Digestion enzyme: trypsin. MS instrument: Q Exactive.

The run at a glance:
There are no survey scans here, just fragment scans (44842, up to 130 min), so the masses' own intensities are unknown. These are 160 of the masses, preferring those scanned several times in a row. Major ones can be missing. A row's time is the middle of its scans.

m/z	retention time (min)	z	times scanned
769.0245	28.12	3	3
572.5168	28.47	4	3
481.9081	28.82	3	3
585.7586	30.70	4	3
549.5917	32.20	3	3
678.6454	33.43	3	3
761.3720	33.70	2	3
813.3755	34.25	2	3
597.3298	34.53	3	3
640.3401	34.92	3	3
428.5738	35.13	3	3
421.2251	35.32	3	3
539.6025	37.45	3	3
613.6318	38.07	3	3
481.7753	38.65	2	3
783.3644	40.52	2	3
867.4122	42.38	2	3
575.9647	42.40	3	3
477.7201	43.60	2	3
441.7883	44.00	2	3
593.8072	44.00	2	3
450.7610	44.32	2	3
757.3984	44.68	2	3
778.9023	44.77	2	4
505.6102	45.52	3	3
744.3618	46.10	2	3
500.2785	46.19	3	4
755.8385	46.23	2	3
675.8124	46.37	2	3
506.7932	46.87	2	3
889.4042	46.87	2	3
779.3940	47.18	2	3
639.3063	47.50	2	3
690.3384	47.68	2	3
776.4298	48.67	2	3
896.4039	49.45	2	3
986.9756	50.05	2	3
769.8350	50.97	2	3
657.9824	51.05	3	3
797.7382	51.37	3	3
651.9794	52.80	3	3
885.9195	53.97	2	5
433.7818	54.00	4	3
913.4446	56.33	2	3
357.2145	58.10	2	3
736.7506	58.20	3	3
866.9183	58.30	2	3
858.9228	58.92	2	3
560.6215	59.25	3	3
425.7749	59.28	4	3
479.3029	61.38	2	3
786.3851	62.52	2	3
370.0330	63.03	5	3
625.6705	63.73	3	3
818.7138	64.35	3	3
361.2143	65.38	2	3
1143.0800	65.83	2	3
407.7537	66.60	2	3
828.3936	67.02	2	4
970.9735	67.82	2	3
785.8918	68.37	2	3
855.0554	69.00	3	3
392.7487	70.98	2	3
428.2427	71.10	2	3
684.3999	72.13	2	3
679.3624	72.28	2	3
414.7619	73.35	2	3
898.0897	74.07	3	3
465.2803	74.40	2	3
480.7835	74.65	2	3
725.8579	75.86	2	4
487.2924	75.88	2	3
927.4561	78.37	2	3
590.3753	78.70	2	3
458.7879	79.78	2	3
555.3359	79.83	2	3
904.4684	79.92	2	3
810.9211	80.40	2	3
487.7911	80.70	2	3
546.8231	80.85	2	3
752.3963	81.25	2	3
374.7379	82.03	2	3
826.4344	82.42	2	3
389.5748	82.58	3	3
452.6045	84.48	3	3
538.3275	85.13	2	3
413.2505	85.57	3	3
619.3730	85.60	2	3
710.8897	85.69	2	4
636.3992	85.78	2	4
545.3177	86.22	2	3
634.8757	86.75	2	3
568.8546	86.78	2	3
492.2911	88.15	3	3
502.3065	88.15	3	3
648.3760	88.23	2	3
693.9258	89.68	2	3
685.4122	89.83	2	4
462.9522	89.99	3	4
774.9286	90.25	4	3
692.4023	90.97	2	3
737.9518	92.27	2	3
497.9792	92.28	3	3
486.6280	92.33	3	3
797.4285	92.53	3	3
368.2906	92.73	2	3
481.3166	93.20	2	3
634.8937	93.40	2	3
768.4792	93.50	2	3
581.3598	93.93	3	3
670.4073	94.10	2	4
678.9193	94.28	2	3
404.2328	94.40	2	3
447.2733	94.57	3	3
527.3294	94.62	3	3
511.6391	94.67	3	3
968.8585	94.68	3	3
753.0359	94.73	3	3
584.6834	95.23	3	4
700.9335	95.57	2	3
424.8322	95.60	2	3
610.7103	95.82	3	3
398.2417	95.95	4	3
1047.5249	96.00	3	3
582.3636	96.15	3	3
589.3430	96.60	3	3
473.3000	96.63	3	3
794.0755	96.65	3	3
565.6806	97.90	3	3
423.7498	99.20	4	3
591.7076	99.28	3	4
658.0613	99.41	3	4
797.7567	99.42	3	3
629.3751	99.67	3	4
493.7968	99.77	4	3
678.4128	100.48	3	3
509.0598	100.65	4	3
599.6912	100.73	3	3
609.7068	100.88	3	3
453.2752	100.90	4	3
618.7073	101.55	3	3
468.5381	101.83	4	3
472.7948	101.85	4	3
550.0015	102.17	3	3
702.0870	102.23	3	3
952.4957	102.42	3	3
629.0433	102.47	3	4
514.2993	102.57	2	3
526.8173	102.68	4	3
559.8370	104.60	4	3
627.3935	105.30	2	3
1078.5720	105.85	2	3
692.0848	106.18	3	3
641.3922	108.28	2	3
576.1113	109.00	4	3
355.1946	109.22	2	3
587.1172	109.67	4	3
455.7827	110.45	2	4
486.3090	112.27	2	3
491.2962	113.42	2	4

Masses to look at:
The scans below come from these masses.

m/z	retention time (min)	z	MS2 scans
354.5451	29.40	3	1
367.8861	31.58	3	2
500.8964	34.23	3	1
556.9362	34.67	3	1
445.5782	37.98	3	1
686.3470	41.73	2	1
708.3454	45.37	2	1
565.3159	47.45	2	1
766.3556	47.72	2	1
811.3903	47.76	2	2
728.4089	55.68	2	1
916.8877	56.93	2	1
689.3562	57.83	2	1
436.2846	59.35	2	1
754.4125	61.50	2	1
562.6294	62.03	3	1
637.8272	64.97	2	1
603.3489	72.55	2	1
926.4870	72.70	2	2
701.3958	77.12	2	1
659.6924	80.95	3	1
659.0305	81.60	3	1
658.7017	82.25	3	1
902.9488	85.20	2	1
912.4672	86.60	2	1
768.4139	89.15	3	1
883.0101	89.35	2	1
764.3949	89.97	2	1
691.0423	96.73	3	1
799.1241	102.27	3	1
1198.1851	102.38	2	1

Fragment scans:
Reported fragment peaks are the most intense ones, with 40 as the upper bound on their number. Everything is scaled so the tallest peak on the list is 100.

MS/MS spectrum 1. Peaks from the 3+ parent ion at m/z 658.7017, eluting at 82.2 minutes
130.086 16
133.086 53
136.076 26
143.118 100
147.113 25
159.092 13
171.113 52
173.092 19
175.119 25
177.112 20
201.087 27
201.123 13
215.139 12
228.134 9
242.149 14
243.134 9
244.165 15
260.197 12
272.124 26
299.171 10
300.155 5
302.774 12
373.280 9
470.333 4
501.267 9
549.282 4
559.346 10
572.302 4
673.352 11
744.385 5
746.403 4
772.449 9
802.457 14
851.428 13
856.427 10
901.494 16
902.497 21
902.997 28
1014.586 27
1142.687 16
Assigned peaks: y1 +K (147.113), y2 +L (260.197), y3 +L (373.280), y5 +AD (559.346), y7 +NV (772.449), y8 +E (901.494), y9 +L (1014.586), y10 +K (1142.687), y14++ (802.457), y16++ +AE (902.497), b2 +AV (171.113), b3 +A (242.149), y1-NH3 (130.086), a2 (143.118), int AE-CO (173.092), int AE (201.087), int LE-CO (215.139), int LN (228.134), int LE (243.134), int AEA (272.124), int ALN (299.171), int VAE (300.155), Y immonium (136.076), y16++ M+1 (902.997)
Interpretation: AVAEALNYKLENVADLLK
Match confidence: confident, 99%

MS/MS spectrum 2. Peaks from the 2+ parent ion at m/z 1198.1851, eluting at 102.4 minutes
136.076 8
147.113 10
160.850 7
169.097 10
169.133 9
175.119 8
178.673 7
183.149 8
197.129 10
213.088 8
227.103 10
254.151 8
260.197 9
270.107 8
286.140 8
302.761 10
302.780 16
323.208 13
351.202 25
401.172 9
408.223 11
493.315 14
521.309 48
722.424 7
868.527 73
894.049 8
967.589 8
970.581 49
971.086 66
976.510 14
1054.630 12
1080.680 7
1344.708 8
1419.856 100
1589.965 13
Assigned peaks: y1 +K (147.113), y2 +L (260.197), y9 (868.527), y10 +V (967.589), y11 +L (1080.680), y14 +PLE (1419.856), y16 +GL (1589.965), y20++ (970.581), y22++ +PA (1054.630), b11 (976.510), b3-H2O (270.107), int PA (169.097), int PV-CO (169.133), int PV (197.129), int EP (227.103), int GPV (254.151), int PGPV (351.202), int PGPVG (408.223), int PGPVGL (521.309), y20++ M+1 (971.086)
Interpretation: ASEPAPGPVGLPLELVPAANLAALK
Match confidence: probable, 90%

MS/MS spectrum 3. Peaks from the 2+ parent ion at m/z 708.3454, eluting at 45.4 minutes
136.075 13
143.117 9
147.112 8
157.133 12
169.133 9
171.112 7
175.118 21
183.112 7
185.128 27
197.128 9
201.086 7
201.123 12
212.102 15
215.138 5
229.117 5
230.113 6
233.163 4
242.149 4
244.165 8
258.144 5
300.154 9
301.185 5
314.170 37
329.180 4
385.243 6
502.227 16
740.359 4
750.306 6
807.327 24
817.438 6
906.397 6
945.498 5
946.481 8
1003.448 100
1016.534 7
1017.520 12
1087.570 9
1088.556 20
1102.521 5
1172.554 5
Assigned peaks: y1 +R (175.118), y6 (750.306), y7 +G (807.327), y8 +V (906.397), y9 +P (1003.448), y9++ (502.227), y10 +V (1102.521), b2 +IA (185.128), b3 +E (314.170), a2 (157.133), int VP-CO (169.133), int VP (197.128), int AE (201.086), int EV-CO (201.123), int EV (229.117), int AEV (300.154)
Interpretation: IAEVPVGPEM[Dioxidation]EGR
Match confidence: probable, 85%
Other possibilities: another sequence or form, unlikely, 15%

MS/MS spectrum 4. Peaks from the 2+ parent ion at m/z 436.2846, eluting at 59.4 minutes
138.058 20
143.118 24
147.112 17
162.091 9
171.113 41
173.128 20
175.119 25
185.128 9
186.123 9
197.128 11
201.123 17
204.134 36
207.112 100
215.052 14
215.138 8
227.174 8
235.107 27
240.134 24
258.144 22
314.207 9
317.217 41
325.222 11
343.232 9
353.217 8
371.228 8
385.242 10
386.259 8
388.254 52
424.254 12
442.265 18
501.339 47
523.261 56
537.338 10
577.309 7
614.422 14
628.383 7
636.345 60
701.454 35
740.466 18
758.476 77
Assigned peaks: y1 +K (147.112), y2 +G (204.134), y3 +L (317.217), y4 +A (388.254), y5 +I (501.339), y6 +L (614.422), y7 +S (701.454), y8 +G (758.476), b2 +LG (171.113), b3 +S (258.144), b4 +L (371.228), y2-H2O (186.123), y8-H2O (740.466), b3-H2O (240.134), b4-H2O (353.217), b6-H2O (537.338), a2 (143.118), a4 (343.232), int SL-CO (173.128), int IA (185.128), int SL (201.123), int LI (227.174), int SLI (314.207), int SLIA (385.242)
Interpretation: LGSLIALGK
Match confidence: confident, 99%

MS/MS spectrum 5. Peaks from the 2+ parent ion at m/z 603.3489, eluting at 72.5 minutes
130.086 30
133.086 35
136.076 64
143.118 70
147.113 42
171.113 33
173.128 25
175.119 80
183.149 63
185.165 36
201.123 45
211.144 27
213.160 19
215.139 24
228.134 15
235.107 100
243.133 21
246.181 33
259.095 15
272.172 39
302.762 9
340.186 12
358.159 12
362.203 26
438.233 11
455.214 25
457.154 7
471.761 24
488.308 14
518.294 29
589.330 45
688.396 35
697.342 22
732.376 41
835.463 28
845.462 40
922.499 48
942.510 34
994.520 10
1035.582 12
Assigned peaks: y1 +K (147.113), y3 +TN (362.203), y6 +AGV (589.330), y8 +FV (835.463), y10 +VT (1035.582), b2 +GI (171.113), b5 +VTF (518.294), b7 +VA (688.396), y1-NH3 (130.086), a2 (143.118), int VAG (228.134)
Interpretation: GIVTFVAGVTNK
Match confidence: confident, 99%

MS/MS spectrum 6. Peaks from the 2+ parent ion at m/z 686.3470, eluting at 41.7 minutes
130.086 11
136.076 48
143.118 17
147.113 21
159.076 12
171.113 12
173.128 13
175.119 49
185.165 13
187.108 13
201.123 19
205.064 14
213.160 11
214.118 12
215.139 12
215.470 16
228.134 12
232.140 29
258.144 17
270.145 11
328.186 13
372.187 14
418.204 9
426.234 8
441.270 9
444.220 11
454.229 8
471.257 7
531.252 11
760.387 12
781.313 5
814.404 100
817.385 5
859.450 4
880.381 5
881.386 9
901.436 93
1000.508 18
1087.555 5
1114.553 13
Assigned peaks: y1 +R (175.119), y2 +G (232.140), y4 +PD (444.220), y5 +S (531.252), y8 +PSV (814.404), y9 +S (901.436), y10 +V (1000.508), y11 +N (1114.553), b3 +SGI (258.144), b4 +N (372.187), b5 +V (471.257), b5-NH3 (454.229), int GI-CO (143.118), int GI (171.113), int VS (187.108), int NV (214.118), int IN (228.134)
Interpretation: SGINVSPSVSPDGR
Match confidence: confident, 99%

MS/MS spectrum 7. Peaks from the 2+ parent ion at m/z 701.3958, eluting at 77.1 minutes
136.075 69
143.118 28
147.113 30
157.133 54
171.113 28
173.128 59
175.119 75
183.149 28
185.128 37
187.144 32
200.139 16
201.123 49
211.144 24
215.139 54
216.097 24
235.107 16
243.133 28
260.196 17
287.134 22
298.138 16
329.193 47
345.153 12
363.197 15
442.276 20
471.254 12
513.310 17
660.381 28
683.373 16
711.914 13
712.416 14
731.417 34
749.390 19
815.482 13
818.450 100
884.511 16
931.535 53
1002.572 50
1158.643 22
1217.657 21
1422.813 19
Assigned peaks: y1 +R (175.119), y3 +PG (329.193), y4 +L (442.276), y5 +A (513.310), y6 +F (660.381), y7 +A (731.417), y8 +S (818.450), y9 +L (931.535), y10 +A (1002.572), y12 +SQ (1217.657), b2 +AL (185.128), b5 +SQA (471.254), a2 (157.133), int LS-CO (173.128), int LP-CO (183.149), int LS (201.123), int LP (211.144), int SQ (216.097), int SQA (287.134)
Interpretation: ALSQALSAFALPGR
Match confidence: confident, 99%

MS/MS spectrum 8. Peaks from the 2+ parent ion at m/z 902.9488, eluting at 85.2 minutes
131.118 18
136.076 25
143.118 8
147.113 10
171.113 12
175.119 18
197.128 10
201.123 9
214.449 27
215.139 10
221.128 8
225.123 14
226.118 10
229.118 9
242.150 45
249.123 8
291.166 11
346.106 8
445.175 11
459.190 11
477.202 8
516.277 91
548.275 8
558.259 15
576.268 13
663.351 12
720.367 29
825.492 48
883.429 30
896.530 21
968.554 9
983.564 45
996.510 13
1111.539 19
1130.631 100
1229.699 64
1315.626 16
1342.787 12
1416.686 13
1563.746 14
Assigned peaks: y1 +K (147.113), y3 +GS (291.166), y5 +PQ (516.277), y6 +F (663.351), y7 +G (720.367), y8 +Y (883.429), y9 +I (996.510), y10 +D (1111.539), y12 +GF (1315.626), y13 +T (1416.686), y14 +F (1563.746), b2 +LQ (242.150), b2-NH3 (225.123), Y immonium (136.076)
Interpretation: LQFTGFDIYGFPQGSK
Match confidence: confident, 99%

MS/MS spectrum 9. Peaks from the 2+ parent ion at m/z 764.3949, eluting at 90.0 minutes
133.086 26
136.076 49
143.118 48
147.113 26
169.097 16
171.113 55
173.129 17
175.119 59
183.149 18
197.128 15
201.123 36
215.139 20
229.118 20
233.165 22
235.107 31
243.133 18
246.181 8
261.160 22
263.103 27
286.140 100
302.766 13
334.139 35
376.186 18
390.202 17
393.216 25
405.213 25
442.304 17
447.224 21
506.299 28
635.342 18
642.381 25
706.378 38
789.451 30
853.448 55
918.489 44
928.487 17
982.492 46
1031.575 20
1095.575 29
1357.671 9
Assigned peaks: y1 +K (147.113), y2 +V (246.181), y3 +M[Oxidation] (393.216), y4 +L (506.299), y5 +E (635.342), y6 +A (706.378), y7 +F (853.448), y8 +E (982.492), y9 +L (1095.575), y11 +DF (1357.671), b2 +VA (171.113), b3 +D (286.140), y3-NH3 (376.186), y4-CH4SO (442.304), y6-CH4SO (642.381), y7-CH4SO (789.451), y8-CH4SO (918.489), y9-CH4SO (1031.575), a2 (143.118), int LE-CO (215.139), int FL-CO (233.165), int DF-CO (235.107), int LE (243.133), int FL (261.160), int DF (263.103), int ADF (334.139), int FLE (390.202), int ADFL (447.224)
Interpretation: VADFLEFAELM[Oxidation]VK
Match confidence: confident, 99%

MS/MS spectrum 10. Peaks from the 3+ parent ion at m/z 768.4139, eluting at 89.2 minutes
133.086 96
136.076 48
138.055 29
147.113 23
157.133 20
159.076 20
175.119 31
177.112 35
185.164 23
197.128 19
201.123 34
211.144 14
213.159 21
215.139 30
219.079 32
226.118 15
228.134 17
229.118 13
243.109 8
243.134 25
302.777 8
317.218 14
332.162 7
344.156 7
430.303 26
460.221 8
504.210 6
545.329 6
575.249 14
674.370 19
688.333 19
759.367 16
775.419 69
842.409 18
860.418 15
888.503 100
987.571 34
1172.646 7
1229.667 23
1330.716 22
Assigned peaks: y1 +K (147.113), y3 +GI (317.218), y4 +L (430.303), y5 +D (545.329), y6 +E (674.370), y7 +T (775.419), y8 +I (888.503), y9 +V (987.571), y11 +GQ (1172.646), y12 +G (1229.667), y13 +T (1330.716), b2 +AM[Oxidation] (219.079), b3 +L (332.162), b4 +Q (460.221), b5 +D (575.249), b6 +I (688.333), b7 +A (759.367), b8 +T (860.418), b8-H2O (842.409), int TG (159.076), int VI-CO (185.164), int TL-H2O (197.128), int DI-CO (201.123), int VI (213.159), int TL (215.139), int QV (228.134), int DI (229.118), int GGQ (243.109), int TGGQ (344.156), int M[Oxidation]LQD (504.210)
Interpretation: AM[Oxidation]LQDIATLTGGQVITEDLGIK
Match confidence: confident, 99%

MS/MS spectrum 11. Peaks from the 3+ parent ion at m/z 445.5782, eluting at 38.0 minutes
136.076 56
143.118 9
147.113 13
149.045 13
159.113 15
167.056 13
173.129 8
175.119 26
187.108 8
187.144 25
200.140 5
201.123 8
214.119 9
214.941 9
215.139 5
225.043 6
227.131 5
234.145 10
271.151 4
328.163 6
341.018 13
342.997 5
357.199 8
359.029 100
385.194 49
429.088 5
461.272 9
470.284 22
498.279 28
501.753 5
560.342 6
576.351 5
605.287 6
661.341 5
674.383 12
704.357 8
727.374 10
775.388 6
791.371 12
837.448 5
Assigned peaks: y1 +K (147.113), y2 +S (234.145), y4 +NI (461.272), y5 +V (560.342), y6 +N (674.383), y7 +Y (837.448), b2 +RN (271.151), b3 +N (385.194), b4 +I (498.279), b5 +Y (661.341), b6 +N (775.388), a3 (357.199), a4 (470.284), int NVN (328.163), Y immonium (136.076)
Interpretation: RNNIYNVNISK
Match confidence: confident, 99%

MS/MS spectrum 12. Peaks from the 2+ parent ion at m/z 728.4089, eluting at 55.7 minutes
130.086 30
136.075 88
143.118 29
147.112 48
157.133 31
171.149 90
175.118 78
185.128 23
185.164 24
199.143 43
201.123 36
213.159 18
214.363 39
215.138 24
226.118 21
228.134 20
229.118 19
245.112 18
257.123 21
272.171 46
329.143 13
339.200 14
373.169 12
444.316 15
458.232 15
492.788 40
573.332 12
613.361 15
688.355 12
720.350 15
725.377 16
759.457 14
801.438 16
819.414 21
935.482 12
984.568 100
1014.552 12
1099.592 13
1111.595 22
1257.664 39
Assigned peaks: y1 +K (147.112), y4 +ALI (444.316), y7 +TDV (759.457), y9 +PQ (984.568), y9++ (492.788), y10 +D (1099.592), y12 +GT (1257.664), b2 +VV (199.143), y1-NH3 (130.086), b4-H2O (339.200), a2 (171.149), int VGTD (373.169)
Interpretation: VVGTDPQTDVALIK
Match confidence: probable, 90%

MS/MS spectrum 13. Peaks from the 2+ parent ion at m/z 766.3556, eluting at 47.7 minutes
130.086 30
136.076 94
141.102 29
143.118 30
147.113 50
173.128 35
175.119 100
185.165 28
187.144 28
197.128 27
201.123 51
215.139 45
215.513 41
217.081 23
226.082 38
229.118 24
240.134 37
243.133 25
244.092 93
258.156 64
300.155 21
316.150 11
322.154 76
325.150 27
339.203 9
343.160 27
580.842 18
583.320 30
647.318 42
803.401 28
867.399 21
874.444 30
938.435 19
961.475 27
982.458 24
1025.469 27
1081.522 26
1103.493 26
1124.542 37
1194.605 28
Assigned peaks: y1 +R (175.119), y2 +M[Oxidation] (322.154), y5 +PLD (647.318), y7 +GY (867.399), y8 +A (938.435), y9 +S (1025.469), b2 +EN (244.092), b3 +V (343.160), y2-CH4SO (258.156), y5-CH4SO (583.320), y7-CH4SO (803.401), y8-CH4SO (874.444), y9-CH4SO (961.475), b2-H2O (226.082), b3-H2O (325.150), Y immonium (136.076)
Interpretation: ENVYSAGYPLDM[Oxidation]R via the M+1 peak
Match confidence: confident, 99%

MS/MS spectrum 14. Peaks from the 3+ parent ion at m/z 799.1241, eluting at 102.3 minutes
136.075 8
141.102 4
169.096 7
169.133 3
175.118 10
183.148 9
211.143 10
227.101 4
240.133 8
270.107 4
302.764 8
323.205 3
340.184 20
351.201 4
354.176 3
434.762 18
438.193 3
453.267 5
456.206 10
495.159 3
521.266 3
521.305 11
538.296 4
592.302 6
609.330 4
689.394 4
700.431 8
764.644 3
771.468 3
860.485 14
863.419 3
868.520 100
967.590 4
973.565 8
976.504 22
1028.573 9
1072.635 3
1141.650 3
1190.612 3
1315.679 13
The same neutral mass as scan 2, in a different charge state and at about the same time. The peaks in common include scan 2's b11, y9 and y10.
Assigned peaks: y7 (700.431), y8 +A (771.468), y9 +P (868.520), y9++ (434.762), y10 +V (967.590), b5 (456.206), b10 (863.419), b11 +L (976.504), b14 +PLE (1315.679), b3-H2O (270.107), b5-H2O (438.193), int PA-CO (141.102), int PA (169.096), int LP-CO (183.148), int LP (211.143), int EP (227.101), int PAA (240.133), int PLE (340.184), int PGPV (351.201), int PAAN (354.176), int LPLE (453.267), int PGPVGL (521.305), int PAANLA (538.296)
Interpretation: ASEPAPGPVGLPLELVPAANLAALK
Match confidence: probable, 90%

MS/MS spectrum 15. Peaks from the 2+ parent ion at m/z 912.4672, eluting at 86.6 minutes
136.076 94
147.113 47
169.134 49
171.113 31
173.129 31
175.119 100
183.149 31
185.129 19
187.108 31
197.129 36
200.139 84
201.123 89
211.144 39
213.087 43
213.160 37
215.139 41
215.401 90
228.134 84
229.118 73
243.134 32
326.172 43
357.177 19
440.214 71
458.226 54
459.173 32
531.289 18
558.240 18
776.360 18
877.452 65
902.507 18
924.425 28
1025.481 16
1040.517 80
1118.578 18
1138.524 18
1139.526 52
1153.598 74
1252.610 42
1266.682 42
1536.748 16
Assigned peaks: y1 +R (175.119), y5 (531.289), y8 +AQF (877.452), y9 +Y (1040.517), y10 +L (1153.598), y11 +I (1266.682), b2 +DL (229.118), b4 +DD (459.173), b5 +V (558.240), a2 (201.123), int PTTG (357.177), Y immonium (136.076)
Interpretation: DLDDVILYAQFPTTGR
Match confidence: confident, 99%

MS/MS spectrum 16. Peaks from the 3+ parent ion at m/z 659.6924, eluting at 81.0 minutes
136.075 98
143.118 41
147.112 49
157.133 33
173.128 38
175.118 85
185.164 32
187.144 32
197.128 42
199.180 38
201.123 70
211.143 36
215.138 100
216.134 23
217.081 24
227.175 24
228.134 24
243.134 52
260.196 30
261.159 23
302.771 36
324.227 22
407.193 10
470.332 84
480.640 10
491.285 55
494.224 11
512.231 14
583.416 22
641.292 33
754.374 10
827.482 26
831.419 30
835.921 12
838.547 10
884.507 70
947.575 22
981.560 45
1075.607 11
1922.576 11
Assigned peaks: y1 +K (147.112), y2 +L (260.196), y3++ +I (187.144), y4 +P (470.332), y5 +I (583.416), y7 +DE (827.482), y8 +G (884.507), y9 +P (981.560), y9++ (491.285), b2 +EL (243.134), b13++ (754.374), b7-H2O (831.419), a2 (215.138), int LS-CO (173.128), int LL-CO (199.180), int LS (201.123), int IP (211.143), int SK (216.134), int LL (227.175), int IPI (324.227), int KYD (407.193), int SKYD (494.224), int PGDEI (512.231), Y immonium (136.075)
Interpretation: ELLSKYDFPGDEIPILK
Match confidence: confident, 99%

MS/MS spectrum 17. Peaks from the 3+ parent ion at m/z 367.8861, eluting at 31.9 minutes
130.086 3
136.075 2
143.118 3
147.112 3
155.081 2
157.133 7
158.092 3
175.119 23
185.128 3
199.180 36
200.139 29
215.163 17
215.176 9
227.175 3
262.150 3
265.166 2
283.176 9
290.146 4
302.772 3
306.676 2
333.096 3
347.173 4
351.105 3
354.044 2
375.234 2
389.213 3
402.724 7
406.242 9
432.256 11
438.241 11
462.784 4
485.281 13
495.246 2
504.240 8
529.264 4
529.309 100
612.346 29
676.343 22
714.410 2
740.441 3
Assigned peaks: y1 +R (175.119), y2 +S (262.150), y3 +L (375.234), y4 +G (432.256), y5 +P (529.309), y6 +M[Oxidation] (676.343), y7++ +K (402.724), y8++ +A (438.241), b2 +LI (227.175), y1-NH3 (158.092), y6-CH4SO (612.346), y7-CH4SO (740.441), y8-CH4SO++ (406.242), a2 (199.180), int PG (155.081), int IA-CO (157.133), int IA (185.128), int AK (200.139), int AKM[Oxidation] (347.173)
Interpretation: LIAKM[Oxidation]PGLSR
Match confidence: confident, 99%

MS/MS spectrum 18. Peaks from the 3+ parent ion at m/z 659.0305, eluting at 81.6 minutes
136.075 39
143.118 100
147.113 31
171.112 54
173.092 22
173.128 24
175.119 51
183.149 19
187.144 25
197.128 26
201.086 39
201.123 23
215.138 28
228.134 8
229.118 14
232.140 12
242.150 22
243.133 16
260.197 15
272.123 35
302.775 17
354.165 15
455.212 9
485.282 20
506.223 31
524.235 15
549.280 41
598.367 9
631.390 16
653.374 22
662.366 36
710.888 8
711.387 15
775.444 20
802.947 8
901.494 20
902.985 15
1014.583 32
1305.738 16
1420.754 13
Relative to scan 1, the neutral mass is about 0.99 Da heavier. The peaks in common include scan 1's b2, b3, y1, y2, y8 and y9. Shifted by that mass, divided by the ion's charge: that scan's y14++ to 802.947, y16++ to 902.985.
Assigned peaks: y1 +K (147.113), y2 +L (260.197), y3++ +L (187.144), y8 (901.494), y9 +L (1014.583), y11 +YK (1305.738), y11++ (653.374), y12 +N[Deamidated] (1420.754), y12++ (710.888), y14++ +AL (802.947), y16++ +AE (902.985), b2 +AV (171.112), b3 +A (242.150), a2 (143.118), int AE-CO (173.092), int AE (201.086), int LN[Deamidated]-CO (201.123), int LE-CO (215.138), int LN[Deamidated] (229.118), int LE (243.133), int AEA (272.123), Y immonium (136.075)
Interpretation: AVAEALN[Deamidated]YKLENVADLLK
Match confidence: confident, 99%

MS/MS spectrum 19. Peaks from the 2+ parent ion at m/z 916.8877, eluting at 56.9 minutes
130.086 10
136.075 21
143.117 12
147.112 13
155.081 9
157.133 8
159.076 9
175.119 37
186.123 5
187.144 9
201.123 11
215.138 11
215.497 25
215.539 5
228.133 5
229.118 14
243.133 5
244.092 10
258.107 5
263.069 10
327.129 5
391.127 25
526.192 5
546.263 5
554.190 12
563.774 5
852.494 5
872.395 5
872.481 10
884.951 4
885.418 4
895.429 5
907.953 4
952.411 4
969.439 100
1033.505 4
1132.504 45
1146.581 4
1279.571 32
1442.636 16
Assigned peaks: y1 +R (175.119), y4 +QQD (546.263), y6 +YY (872.395), y7 +P (969.439), y8 +Y (1132.504), y9 +F (1279.571), y10 +Y (1442.636), b2 +M[Oxidation]D (263.069), b3 +Q (391.127), b4 +Y (554.190), y7-NH3 (952.411), b3-CH4SO (327.129), a4 (526.192), int DQ (244.092), Y immonium (136.075)
Interpretation: M[Oxidation]DQYFYPYYQQDR
Match confidence: confident, 99%

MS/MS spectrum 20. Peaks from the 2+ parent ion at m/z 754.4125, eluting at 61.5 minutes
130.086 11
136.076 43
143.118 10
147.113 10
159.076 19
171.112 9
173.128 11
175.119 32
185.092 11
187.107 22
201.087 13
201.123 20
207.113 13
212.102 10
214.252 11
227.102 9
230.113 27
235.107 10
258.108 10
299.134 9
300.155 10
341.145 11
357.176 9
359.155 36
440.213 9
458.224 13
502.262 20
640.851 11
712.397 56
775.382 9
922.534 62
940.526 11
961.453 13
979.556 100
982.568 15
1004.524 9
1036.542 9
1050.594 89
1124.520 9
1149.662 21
Assigned peaks: y1 +R (175.119), y4 +PTE (502.262), y6 +PL (712.397), y8 +PI (922.534), y9 +G (979.556), y10 +A (1050.594), y11 +V (1149.662), b2 +TG (159.076), b3 +A (230.113), b4 +E (359.155), b5 +V (458.224), b3-H2O (212.102), b4-H2O (341.145), b5-H2O (440.213), int VA-CO (143.118), int VA (171.112), int AE (201.087), int GAE (258.108), int AEV (300.155), int GAEV (357.176)
Interpretation: TGAEVAGPIPLPTER
Match confidence: confident, 99%

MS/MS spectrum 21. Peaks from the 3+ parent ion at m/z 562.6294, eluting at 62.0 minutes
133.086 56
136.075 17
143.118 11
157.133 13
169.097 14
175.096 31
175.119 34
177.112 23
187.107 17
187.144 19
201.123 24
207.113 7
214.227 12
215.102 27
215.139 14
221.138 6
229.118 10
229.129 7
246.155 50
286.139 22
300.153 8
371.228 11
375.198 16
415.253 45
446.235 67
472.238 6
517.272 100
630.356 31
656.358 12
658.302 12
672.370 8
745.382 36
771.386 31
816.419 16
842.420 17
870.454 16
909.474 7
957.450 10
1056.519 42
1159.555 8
Assigned peaks: y1 +R (175.119), y2 +A (246.155), y3 +E (375.198), y4 +A (446.235), y5 +A (517.272), y6 +L (630.356), y7 +D (745.382), y8 +A (816.419), y11 +EDV (1159.555), b2 +VD (215.102), b3 +A (286.139), b6 +LKE (656.358), b7 +D (771.386), b8 +V (870.454), b10 +AD (1056.519), y2-NH3 (229.129), a2 (187.107), int DL-CO (201.123), int DL (229.118), int DAL (300.153), int LKE (371.228), int KEDV (472.238)
Interpretation: VDALKEDVADLAAEAR
Match confidence: confident, 99%

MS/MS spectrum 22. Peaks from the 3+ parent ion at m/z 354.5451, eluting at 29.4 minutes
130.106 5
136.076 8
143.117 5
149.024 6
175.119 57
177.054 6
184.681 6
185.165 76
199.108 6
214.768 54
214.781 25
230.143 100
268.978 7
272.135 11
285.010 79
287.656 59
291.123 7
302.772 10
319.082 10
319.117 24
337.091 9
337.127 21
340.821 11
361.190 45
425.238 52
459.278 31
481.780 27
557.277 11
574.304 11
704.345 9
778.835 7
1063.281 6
Assigned peaks: y1 +R (175.119), y4 +AGR (459.278), y4++ (230.143), y5 +N[Deamidated] (574.304), y5++ (287.656), y6++ +F (361.190), y7++ +K (425.238), y8++ +I (481.780), y5-NH3 (557.277), y6-NH3 (704.345), a2 (185.165)
Interpretation: VIKFN[Deamidated]AGRR
Match confidence: confident, 99%

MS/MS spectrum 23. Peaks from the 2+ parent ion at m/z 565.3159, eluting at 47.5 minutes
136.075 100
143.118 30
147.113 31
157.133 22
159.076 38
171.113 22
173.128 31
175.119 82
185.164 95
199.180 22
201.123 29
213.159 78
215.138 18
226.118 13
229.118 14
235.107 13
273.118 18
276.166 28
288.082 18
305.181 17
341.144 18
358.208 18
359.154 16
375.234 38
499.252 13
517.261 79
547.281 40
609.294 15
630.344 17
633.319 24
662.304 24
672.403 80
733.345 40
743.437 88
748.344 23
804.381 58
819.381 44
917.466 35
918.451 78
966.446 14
Assigned peaks: y1 +K (147.113), y3 +SA (305.181), y5 +PD (517.261), y6 +I (630.344), b2 +SA (159.076), b4 +GG (273.118), y2-NH3 (201.123), y5-H2O (499.252)
Interpretation: SAGGIIIPDSAK via the M+1 peak
Match confidence: confident, 99%

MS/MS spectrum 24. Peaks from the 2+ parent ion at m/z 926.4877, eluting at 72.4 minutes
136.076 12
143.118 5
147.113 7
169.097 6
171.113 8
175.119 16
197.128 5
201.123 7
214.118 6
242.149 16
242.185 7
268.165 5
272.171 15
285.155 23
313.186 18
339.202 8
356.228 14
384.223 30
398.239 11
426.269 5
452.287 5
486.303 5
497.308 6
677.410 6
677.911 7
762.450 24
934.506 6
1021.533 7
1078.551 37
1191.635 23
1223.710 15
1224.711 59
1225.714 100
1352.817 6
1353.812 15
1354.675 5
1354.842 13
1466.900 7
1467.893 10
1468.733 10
Assigned peaks: y1 +R (175.119), y2 +P (272.171), y4 +TI (486.303), y6 +YI (762.450), y8 +GD (934.506), y9 +S (1021.533), y10 +G (1078.551), y11 +L (1191.635), y13 +NY (1468.733), b2 +IG (171.113), b3 +N (285.155), b4 +V (384.223), a2 (143.118), a4 (356.228), Y immonium (136.076)
Interpretation: IGNVNYLGSGDYITIPR
Match confidence: confident, 99%

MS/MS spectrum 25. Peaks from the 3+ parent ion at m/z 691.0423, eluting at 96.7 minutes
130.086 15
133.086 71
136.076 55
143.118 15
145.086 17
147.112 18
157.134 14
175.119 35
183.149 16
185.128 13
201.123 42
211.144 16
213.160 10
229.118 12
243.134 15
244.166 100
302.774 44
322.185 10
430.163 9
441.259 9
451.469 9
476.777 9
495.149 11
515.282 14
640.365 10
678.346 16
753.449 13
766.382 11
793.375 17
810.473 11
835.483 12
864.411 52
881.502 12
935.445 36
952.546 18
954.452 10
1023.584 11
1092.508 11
Assigned peaks: y1 +K (147.112), y2 +P (244.166), y5 +N[Deamidated]GV (515.282), y6 +Y (678.346), y7 +D (793.375), y8 +A (864.411), y9 +A (935.445), b7 (640.365), b8 +I (753.449), b9 +G (810.473), b10 +A (881.502), b11 +A (952.546), b12 +A (1023.584), y1-NH3 (130.086), int AL-CO (157.134), int AL (185.128), int VL (213.160), Y immonium (136.076)
Interpretation: VGVGDVLIGAAALAADYN[Deamidated]GVPK
Match confidence: probable, 95%

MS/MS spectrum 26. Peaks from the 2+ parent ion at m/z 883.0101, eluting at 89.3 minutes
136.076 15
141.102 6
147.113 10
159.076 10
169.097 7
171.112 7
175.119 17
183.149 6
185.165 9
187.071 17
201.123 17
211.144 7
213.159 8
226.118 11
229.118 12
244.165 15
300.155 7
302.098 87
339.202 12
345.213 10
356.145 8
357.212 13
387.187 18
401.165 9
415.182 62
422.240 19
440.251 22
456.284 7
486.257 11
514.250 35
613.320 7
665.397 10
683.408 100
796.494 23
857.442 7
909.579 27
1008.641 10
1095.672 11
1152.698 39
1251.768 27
Assigned peaks: y1 +K (147.113), y2 +P (244.165), y3 +T (345.213), y7 (683.408), y8 +I (796.494), y9 +L (909.579), y10 +V (1008.641), y11 +S (1095.672), y12 +G (1152.698), y13 +V (1251.768), b2 +DA (187.071), b3 +D (302.098), b4 +L (415.182), b5 +V (514.250), b6 +V (613.320), y7-H2O (665.397), a2 (159.076), a4 (387.187), a5 (486.257), int IP-CO (183.149), int LV-CO (185.165), int DL-CO (201.123), int IP (211.144), int LV (213.159), int PGA (226.118), int DL (229.118), int ADL (300.155), int IPGA (339.202), int GSVL (357.212), int PGALT (440.251)
Interpretation: DADLVVGSVLIPGALTPK
Match confidence: confident, 99%

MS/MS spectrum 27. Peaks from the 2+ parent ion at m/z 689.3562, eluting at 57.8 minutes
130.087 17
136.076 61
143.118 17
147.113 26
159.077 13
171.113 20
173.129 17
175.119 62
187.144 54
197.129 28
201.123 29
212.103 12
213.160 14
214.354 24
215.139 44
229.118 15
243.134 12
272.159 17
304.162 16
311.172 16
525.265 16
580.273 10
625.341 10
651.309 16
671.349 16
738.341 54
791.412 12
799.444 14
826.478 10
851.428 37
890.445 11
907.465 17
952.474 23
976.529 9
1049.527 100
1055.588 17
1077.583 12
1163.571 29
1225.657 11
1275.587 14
Assigned peaks: y1 +R (175.119), y2 +E (304.162), y4 +FE (580.273), y5 +A (651.309), y6 +S (738.341), y7 +L (851.428), y8 +T (952.474), y9 +P (1049.527), y9++ (525.265), y10 +N (1163.571), b2 +IT (215.139), b2-H2O (197.129), b3-H2O (311.172), a2 (187.144), int SA (159.077), int LS-CO (173.129), int LS (201.123), int NP (212.103), int LSA (272.159)
Interpretation: ITNPTLSAFEER
Match confidence: confident, 99%

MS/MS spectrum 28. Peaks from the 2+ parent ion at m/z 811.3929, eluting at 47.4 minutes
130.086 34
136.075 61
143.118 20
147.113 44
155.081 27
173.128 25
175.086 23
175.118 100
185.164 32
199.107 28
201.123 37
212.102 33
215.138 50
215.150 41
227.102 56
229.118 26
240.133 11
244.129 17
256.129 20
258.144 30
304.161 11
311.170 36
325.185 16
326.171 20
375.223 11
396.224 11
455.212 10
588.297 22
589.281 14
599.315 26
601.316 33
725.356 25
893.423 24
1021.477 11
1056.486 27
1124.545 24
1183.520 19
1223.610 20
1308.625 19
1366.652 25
Assigned peaks: y1 +K (147.113), y5 (601.316), y7 +YE (893.423), y8 +Y (1056.486), y11 +PNV (1366.652), b2 +PG (155.081), b3 +T (256.129), y1-NH3 (130.086), y2-H2O (258.144), int PNV (311.170), int EPV (326.171), int EPVE (455.212), Y immonium (136.075)
Interpretation: PGTPNVYYEPVEEK
Match confidence: probable, 90%

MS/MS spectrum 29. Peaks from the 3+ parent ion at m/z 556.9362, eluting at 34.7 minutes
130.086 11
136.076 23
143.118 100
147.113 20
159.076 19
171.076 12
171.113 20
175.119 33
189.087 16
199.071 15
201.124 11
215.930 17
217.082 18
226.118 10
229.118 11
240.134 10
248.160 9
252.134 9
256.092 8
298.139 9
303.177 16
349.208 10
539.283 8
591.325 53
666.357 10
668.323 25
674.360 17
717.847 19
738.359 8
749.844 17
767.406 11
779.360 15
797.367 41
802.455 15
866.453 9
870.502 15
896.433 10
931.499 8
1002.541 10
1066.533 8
Assigned peaks: y1 +R (175.119), y5 (591.325), y6 +M[Oxidation] (738.359), y7 +K (866.453), y9 +AE (1066.533), y13++ (749.844), b2 +GI (171.113), y6-CH4SO (674.360), y7-CH4SO (802.455), y8-CH4SO (931.499), y9-CH4SO (1002.541), y13-CH4SO++ (717.847), a2 (143.118), int TS-H2O (171.076), int TS (189.087), int DT-H2O (199.071), int ID-CO (201.124), int DT (217.082), int ID (229.118), Y immonium (136.076)
Interpretation: GIDTSEAEKM[Oxidation]PGVYR
Match confidence: probable, 90%

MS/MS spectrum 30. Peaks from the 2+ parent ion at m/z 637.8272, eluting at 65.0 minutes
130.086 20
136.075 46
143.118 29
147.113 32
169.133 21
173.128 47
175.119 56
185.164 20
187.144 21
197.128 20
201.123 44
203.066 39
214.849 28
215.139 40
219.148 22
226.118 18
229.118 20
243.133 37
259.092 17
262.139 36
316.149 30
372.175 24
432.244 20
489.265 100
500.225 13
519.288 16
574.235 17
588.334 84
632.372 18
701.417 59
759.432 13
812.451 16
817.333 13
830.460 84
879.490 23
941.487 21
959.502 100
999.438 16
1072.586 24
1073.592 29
Assigned peaks: y1 +K (147.113), y2 +D (262.139), y4 +GI (432.244), y5 +G (489.265), y6 +V (588.334), y7 +I (701.417), y8 +E (830.460), y9 +E (959.502), y10 +I (1072.586), b2 +SD (203.066), b3 +I (316.149), b5 +EE (574.235), y1-NH3 (130.086), y8-H2O (812.451), y9-H2O (941.487), int DI-CO (201.123), int IE-CO (215.139), int DI (229.118), int IE (243.133), int EE (259.092), int IEE (372.175), y10 M+1 (1073.592)
Interpretation: SDIEEIVGGIDK
Match confidence: confident, 99%

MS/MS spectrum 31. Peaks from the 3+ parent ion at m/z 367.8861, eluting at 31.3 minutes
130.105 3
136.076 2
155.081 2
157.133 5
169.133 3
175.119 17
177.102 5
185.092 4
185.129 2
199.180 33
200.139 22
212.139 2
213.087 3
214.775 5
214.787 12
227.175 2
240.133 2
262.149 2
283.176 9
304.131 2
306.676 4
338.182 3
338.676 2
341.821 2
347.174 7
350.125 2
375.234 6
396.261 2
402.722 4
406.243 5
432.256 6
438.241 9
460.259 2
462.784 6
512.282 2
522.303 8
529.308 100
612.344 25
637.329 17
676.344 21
Same precursor as scan 17. Recurring here: that scan's y1, y2, y3, y4, y5, y6, y7++ and y8++.
Assigned peaks: y1 +R (175.119), y2 +S (262.149), y3 +L (375.234), y4 +G (432.256), y5 +P (529.308), y6 +M[Oxidation] (676.344), y6++ (338.676), y7++ +K (402.722), y8++ +A (438.241), b2 +LI (227.175), y5-NH3 (512.282), y6-CH4SO (612.344), y6-CH4SO++ (306.676), y8-CH4SO++ (406.243), a2 (199.180), int PG (155.081), int IA-CO (157.133), int IA (185.129), int AK (200.139), int AKM[Oxidation] (347.174), int IAKM[Oxidation] (460.259)
Interpretation: LIAKM[Oxidation]PGLSR
Match confidence: confident, 99%

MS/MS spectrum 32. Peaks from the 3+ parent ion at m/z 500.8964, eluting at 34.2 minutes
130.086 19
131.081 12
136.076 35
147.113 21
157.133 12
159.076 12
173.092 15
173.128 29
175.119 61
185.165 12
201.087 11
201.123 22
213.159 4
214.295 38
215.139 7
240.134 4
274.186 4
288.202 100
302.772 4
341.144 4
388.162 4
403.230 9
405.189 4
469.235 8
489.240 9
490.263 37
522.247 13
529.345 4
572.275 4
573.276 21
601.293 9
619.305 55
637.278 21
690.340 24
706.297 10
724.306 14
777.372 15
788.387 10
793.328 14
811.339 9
Assigned peaks: y1 +R (175.119), y2 +L (288.202), y3 +D (403.230), y4 +S (490.263), y5 +E (619.305), y6 +A (690.340), y7 +S (777.372), b4 (522.247), b5 +N[Deamidated] (637.278), b6 +S (724.306), b7 +S (811.339), y5-H2O (601.293), b5-CH4SO (573.276), b6-H2O (706.297), b7-H2O (793.328), int SA-CO (131.081), int SA (159.076), int AE-CO (173.092), int AE (201.087)
Interpretation: M[Oxidation]RAFN[Deamidated]SSAESDLR
Match confidence: confident, 99%

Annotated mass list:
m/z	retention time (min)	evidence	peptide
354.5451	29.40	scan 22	VIKFN[Deamidated]AGRR
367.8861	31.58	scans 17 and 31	LIAKM[Oxidation]PGLSR
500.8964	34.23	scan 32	M[Oxidation]RAFN[Deamidated]SSAESDLR
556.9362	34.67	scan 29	GIDTSEAEKM[Oxidation]PGVYR
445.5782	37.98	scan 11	RNNIYNVNISK
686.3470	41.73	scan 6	SGINVSPSVSPDGR
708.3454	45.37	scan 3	IAEVPVGPEM[Dioxidation]EGR
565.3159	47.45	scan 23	SAGGIIIPDSAK via the M+1 peak
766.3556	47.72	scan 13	ENVYSAGYPLDM[Oxidation]R via the M+1 peak
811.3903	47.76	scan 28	PGTPNVYYEPVEEK
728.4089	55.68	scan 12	VVGTDPQTDVALIK
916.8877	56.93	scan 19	M[Oxidation]DQYFYPYYQQDR
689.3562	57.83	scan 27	ITNPTLSAFEER
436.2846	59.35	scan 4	LGSLIALGK
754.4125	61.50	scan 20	TGAEVAGPIPLPTER
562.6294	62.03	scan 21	VDALKEDVADLAAEAR
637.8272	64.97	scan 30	SDIEEIVGGIDK
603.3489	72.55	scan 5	GIVTFVAGVTNK
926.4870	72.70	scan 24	IGNVNYLGSGDYITIPR
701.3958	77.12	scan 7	ALSQALSAFALPGR
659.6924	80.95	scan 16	ELLSKYDFPGDEIPILK
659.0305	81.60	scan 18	AVAEALN[Deamidated]YKLENVADLLK
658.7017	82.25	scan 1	AVAEALNYKLENVADLLK
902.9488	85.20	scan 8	LQFTGFDIYGFPQGSK
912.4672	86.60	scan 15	DLDDVILYAQFPTTGR
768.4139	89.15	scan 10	AM[Oxidation]LQDIATLTGGQVITEDLGIK
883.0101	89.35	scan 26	DADLVVGSVLIPGALTPK
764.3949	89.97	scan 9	VADFLEFAELM[Oxidation]VK
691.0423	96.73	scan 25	VGVGDVLIGAAALAADYN[Deamidated]GVPK
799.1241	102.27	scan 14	ASEPAPGPVGLPLELVPAANLAALK
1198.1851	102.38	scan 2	ASEPAPGPVGLPLELVPAANLAALK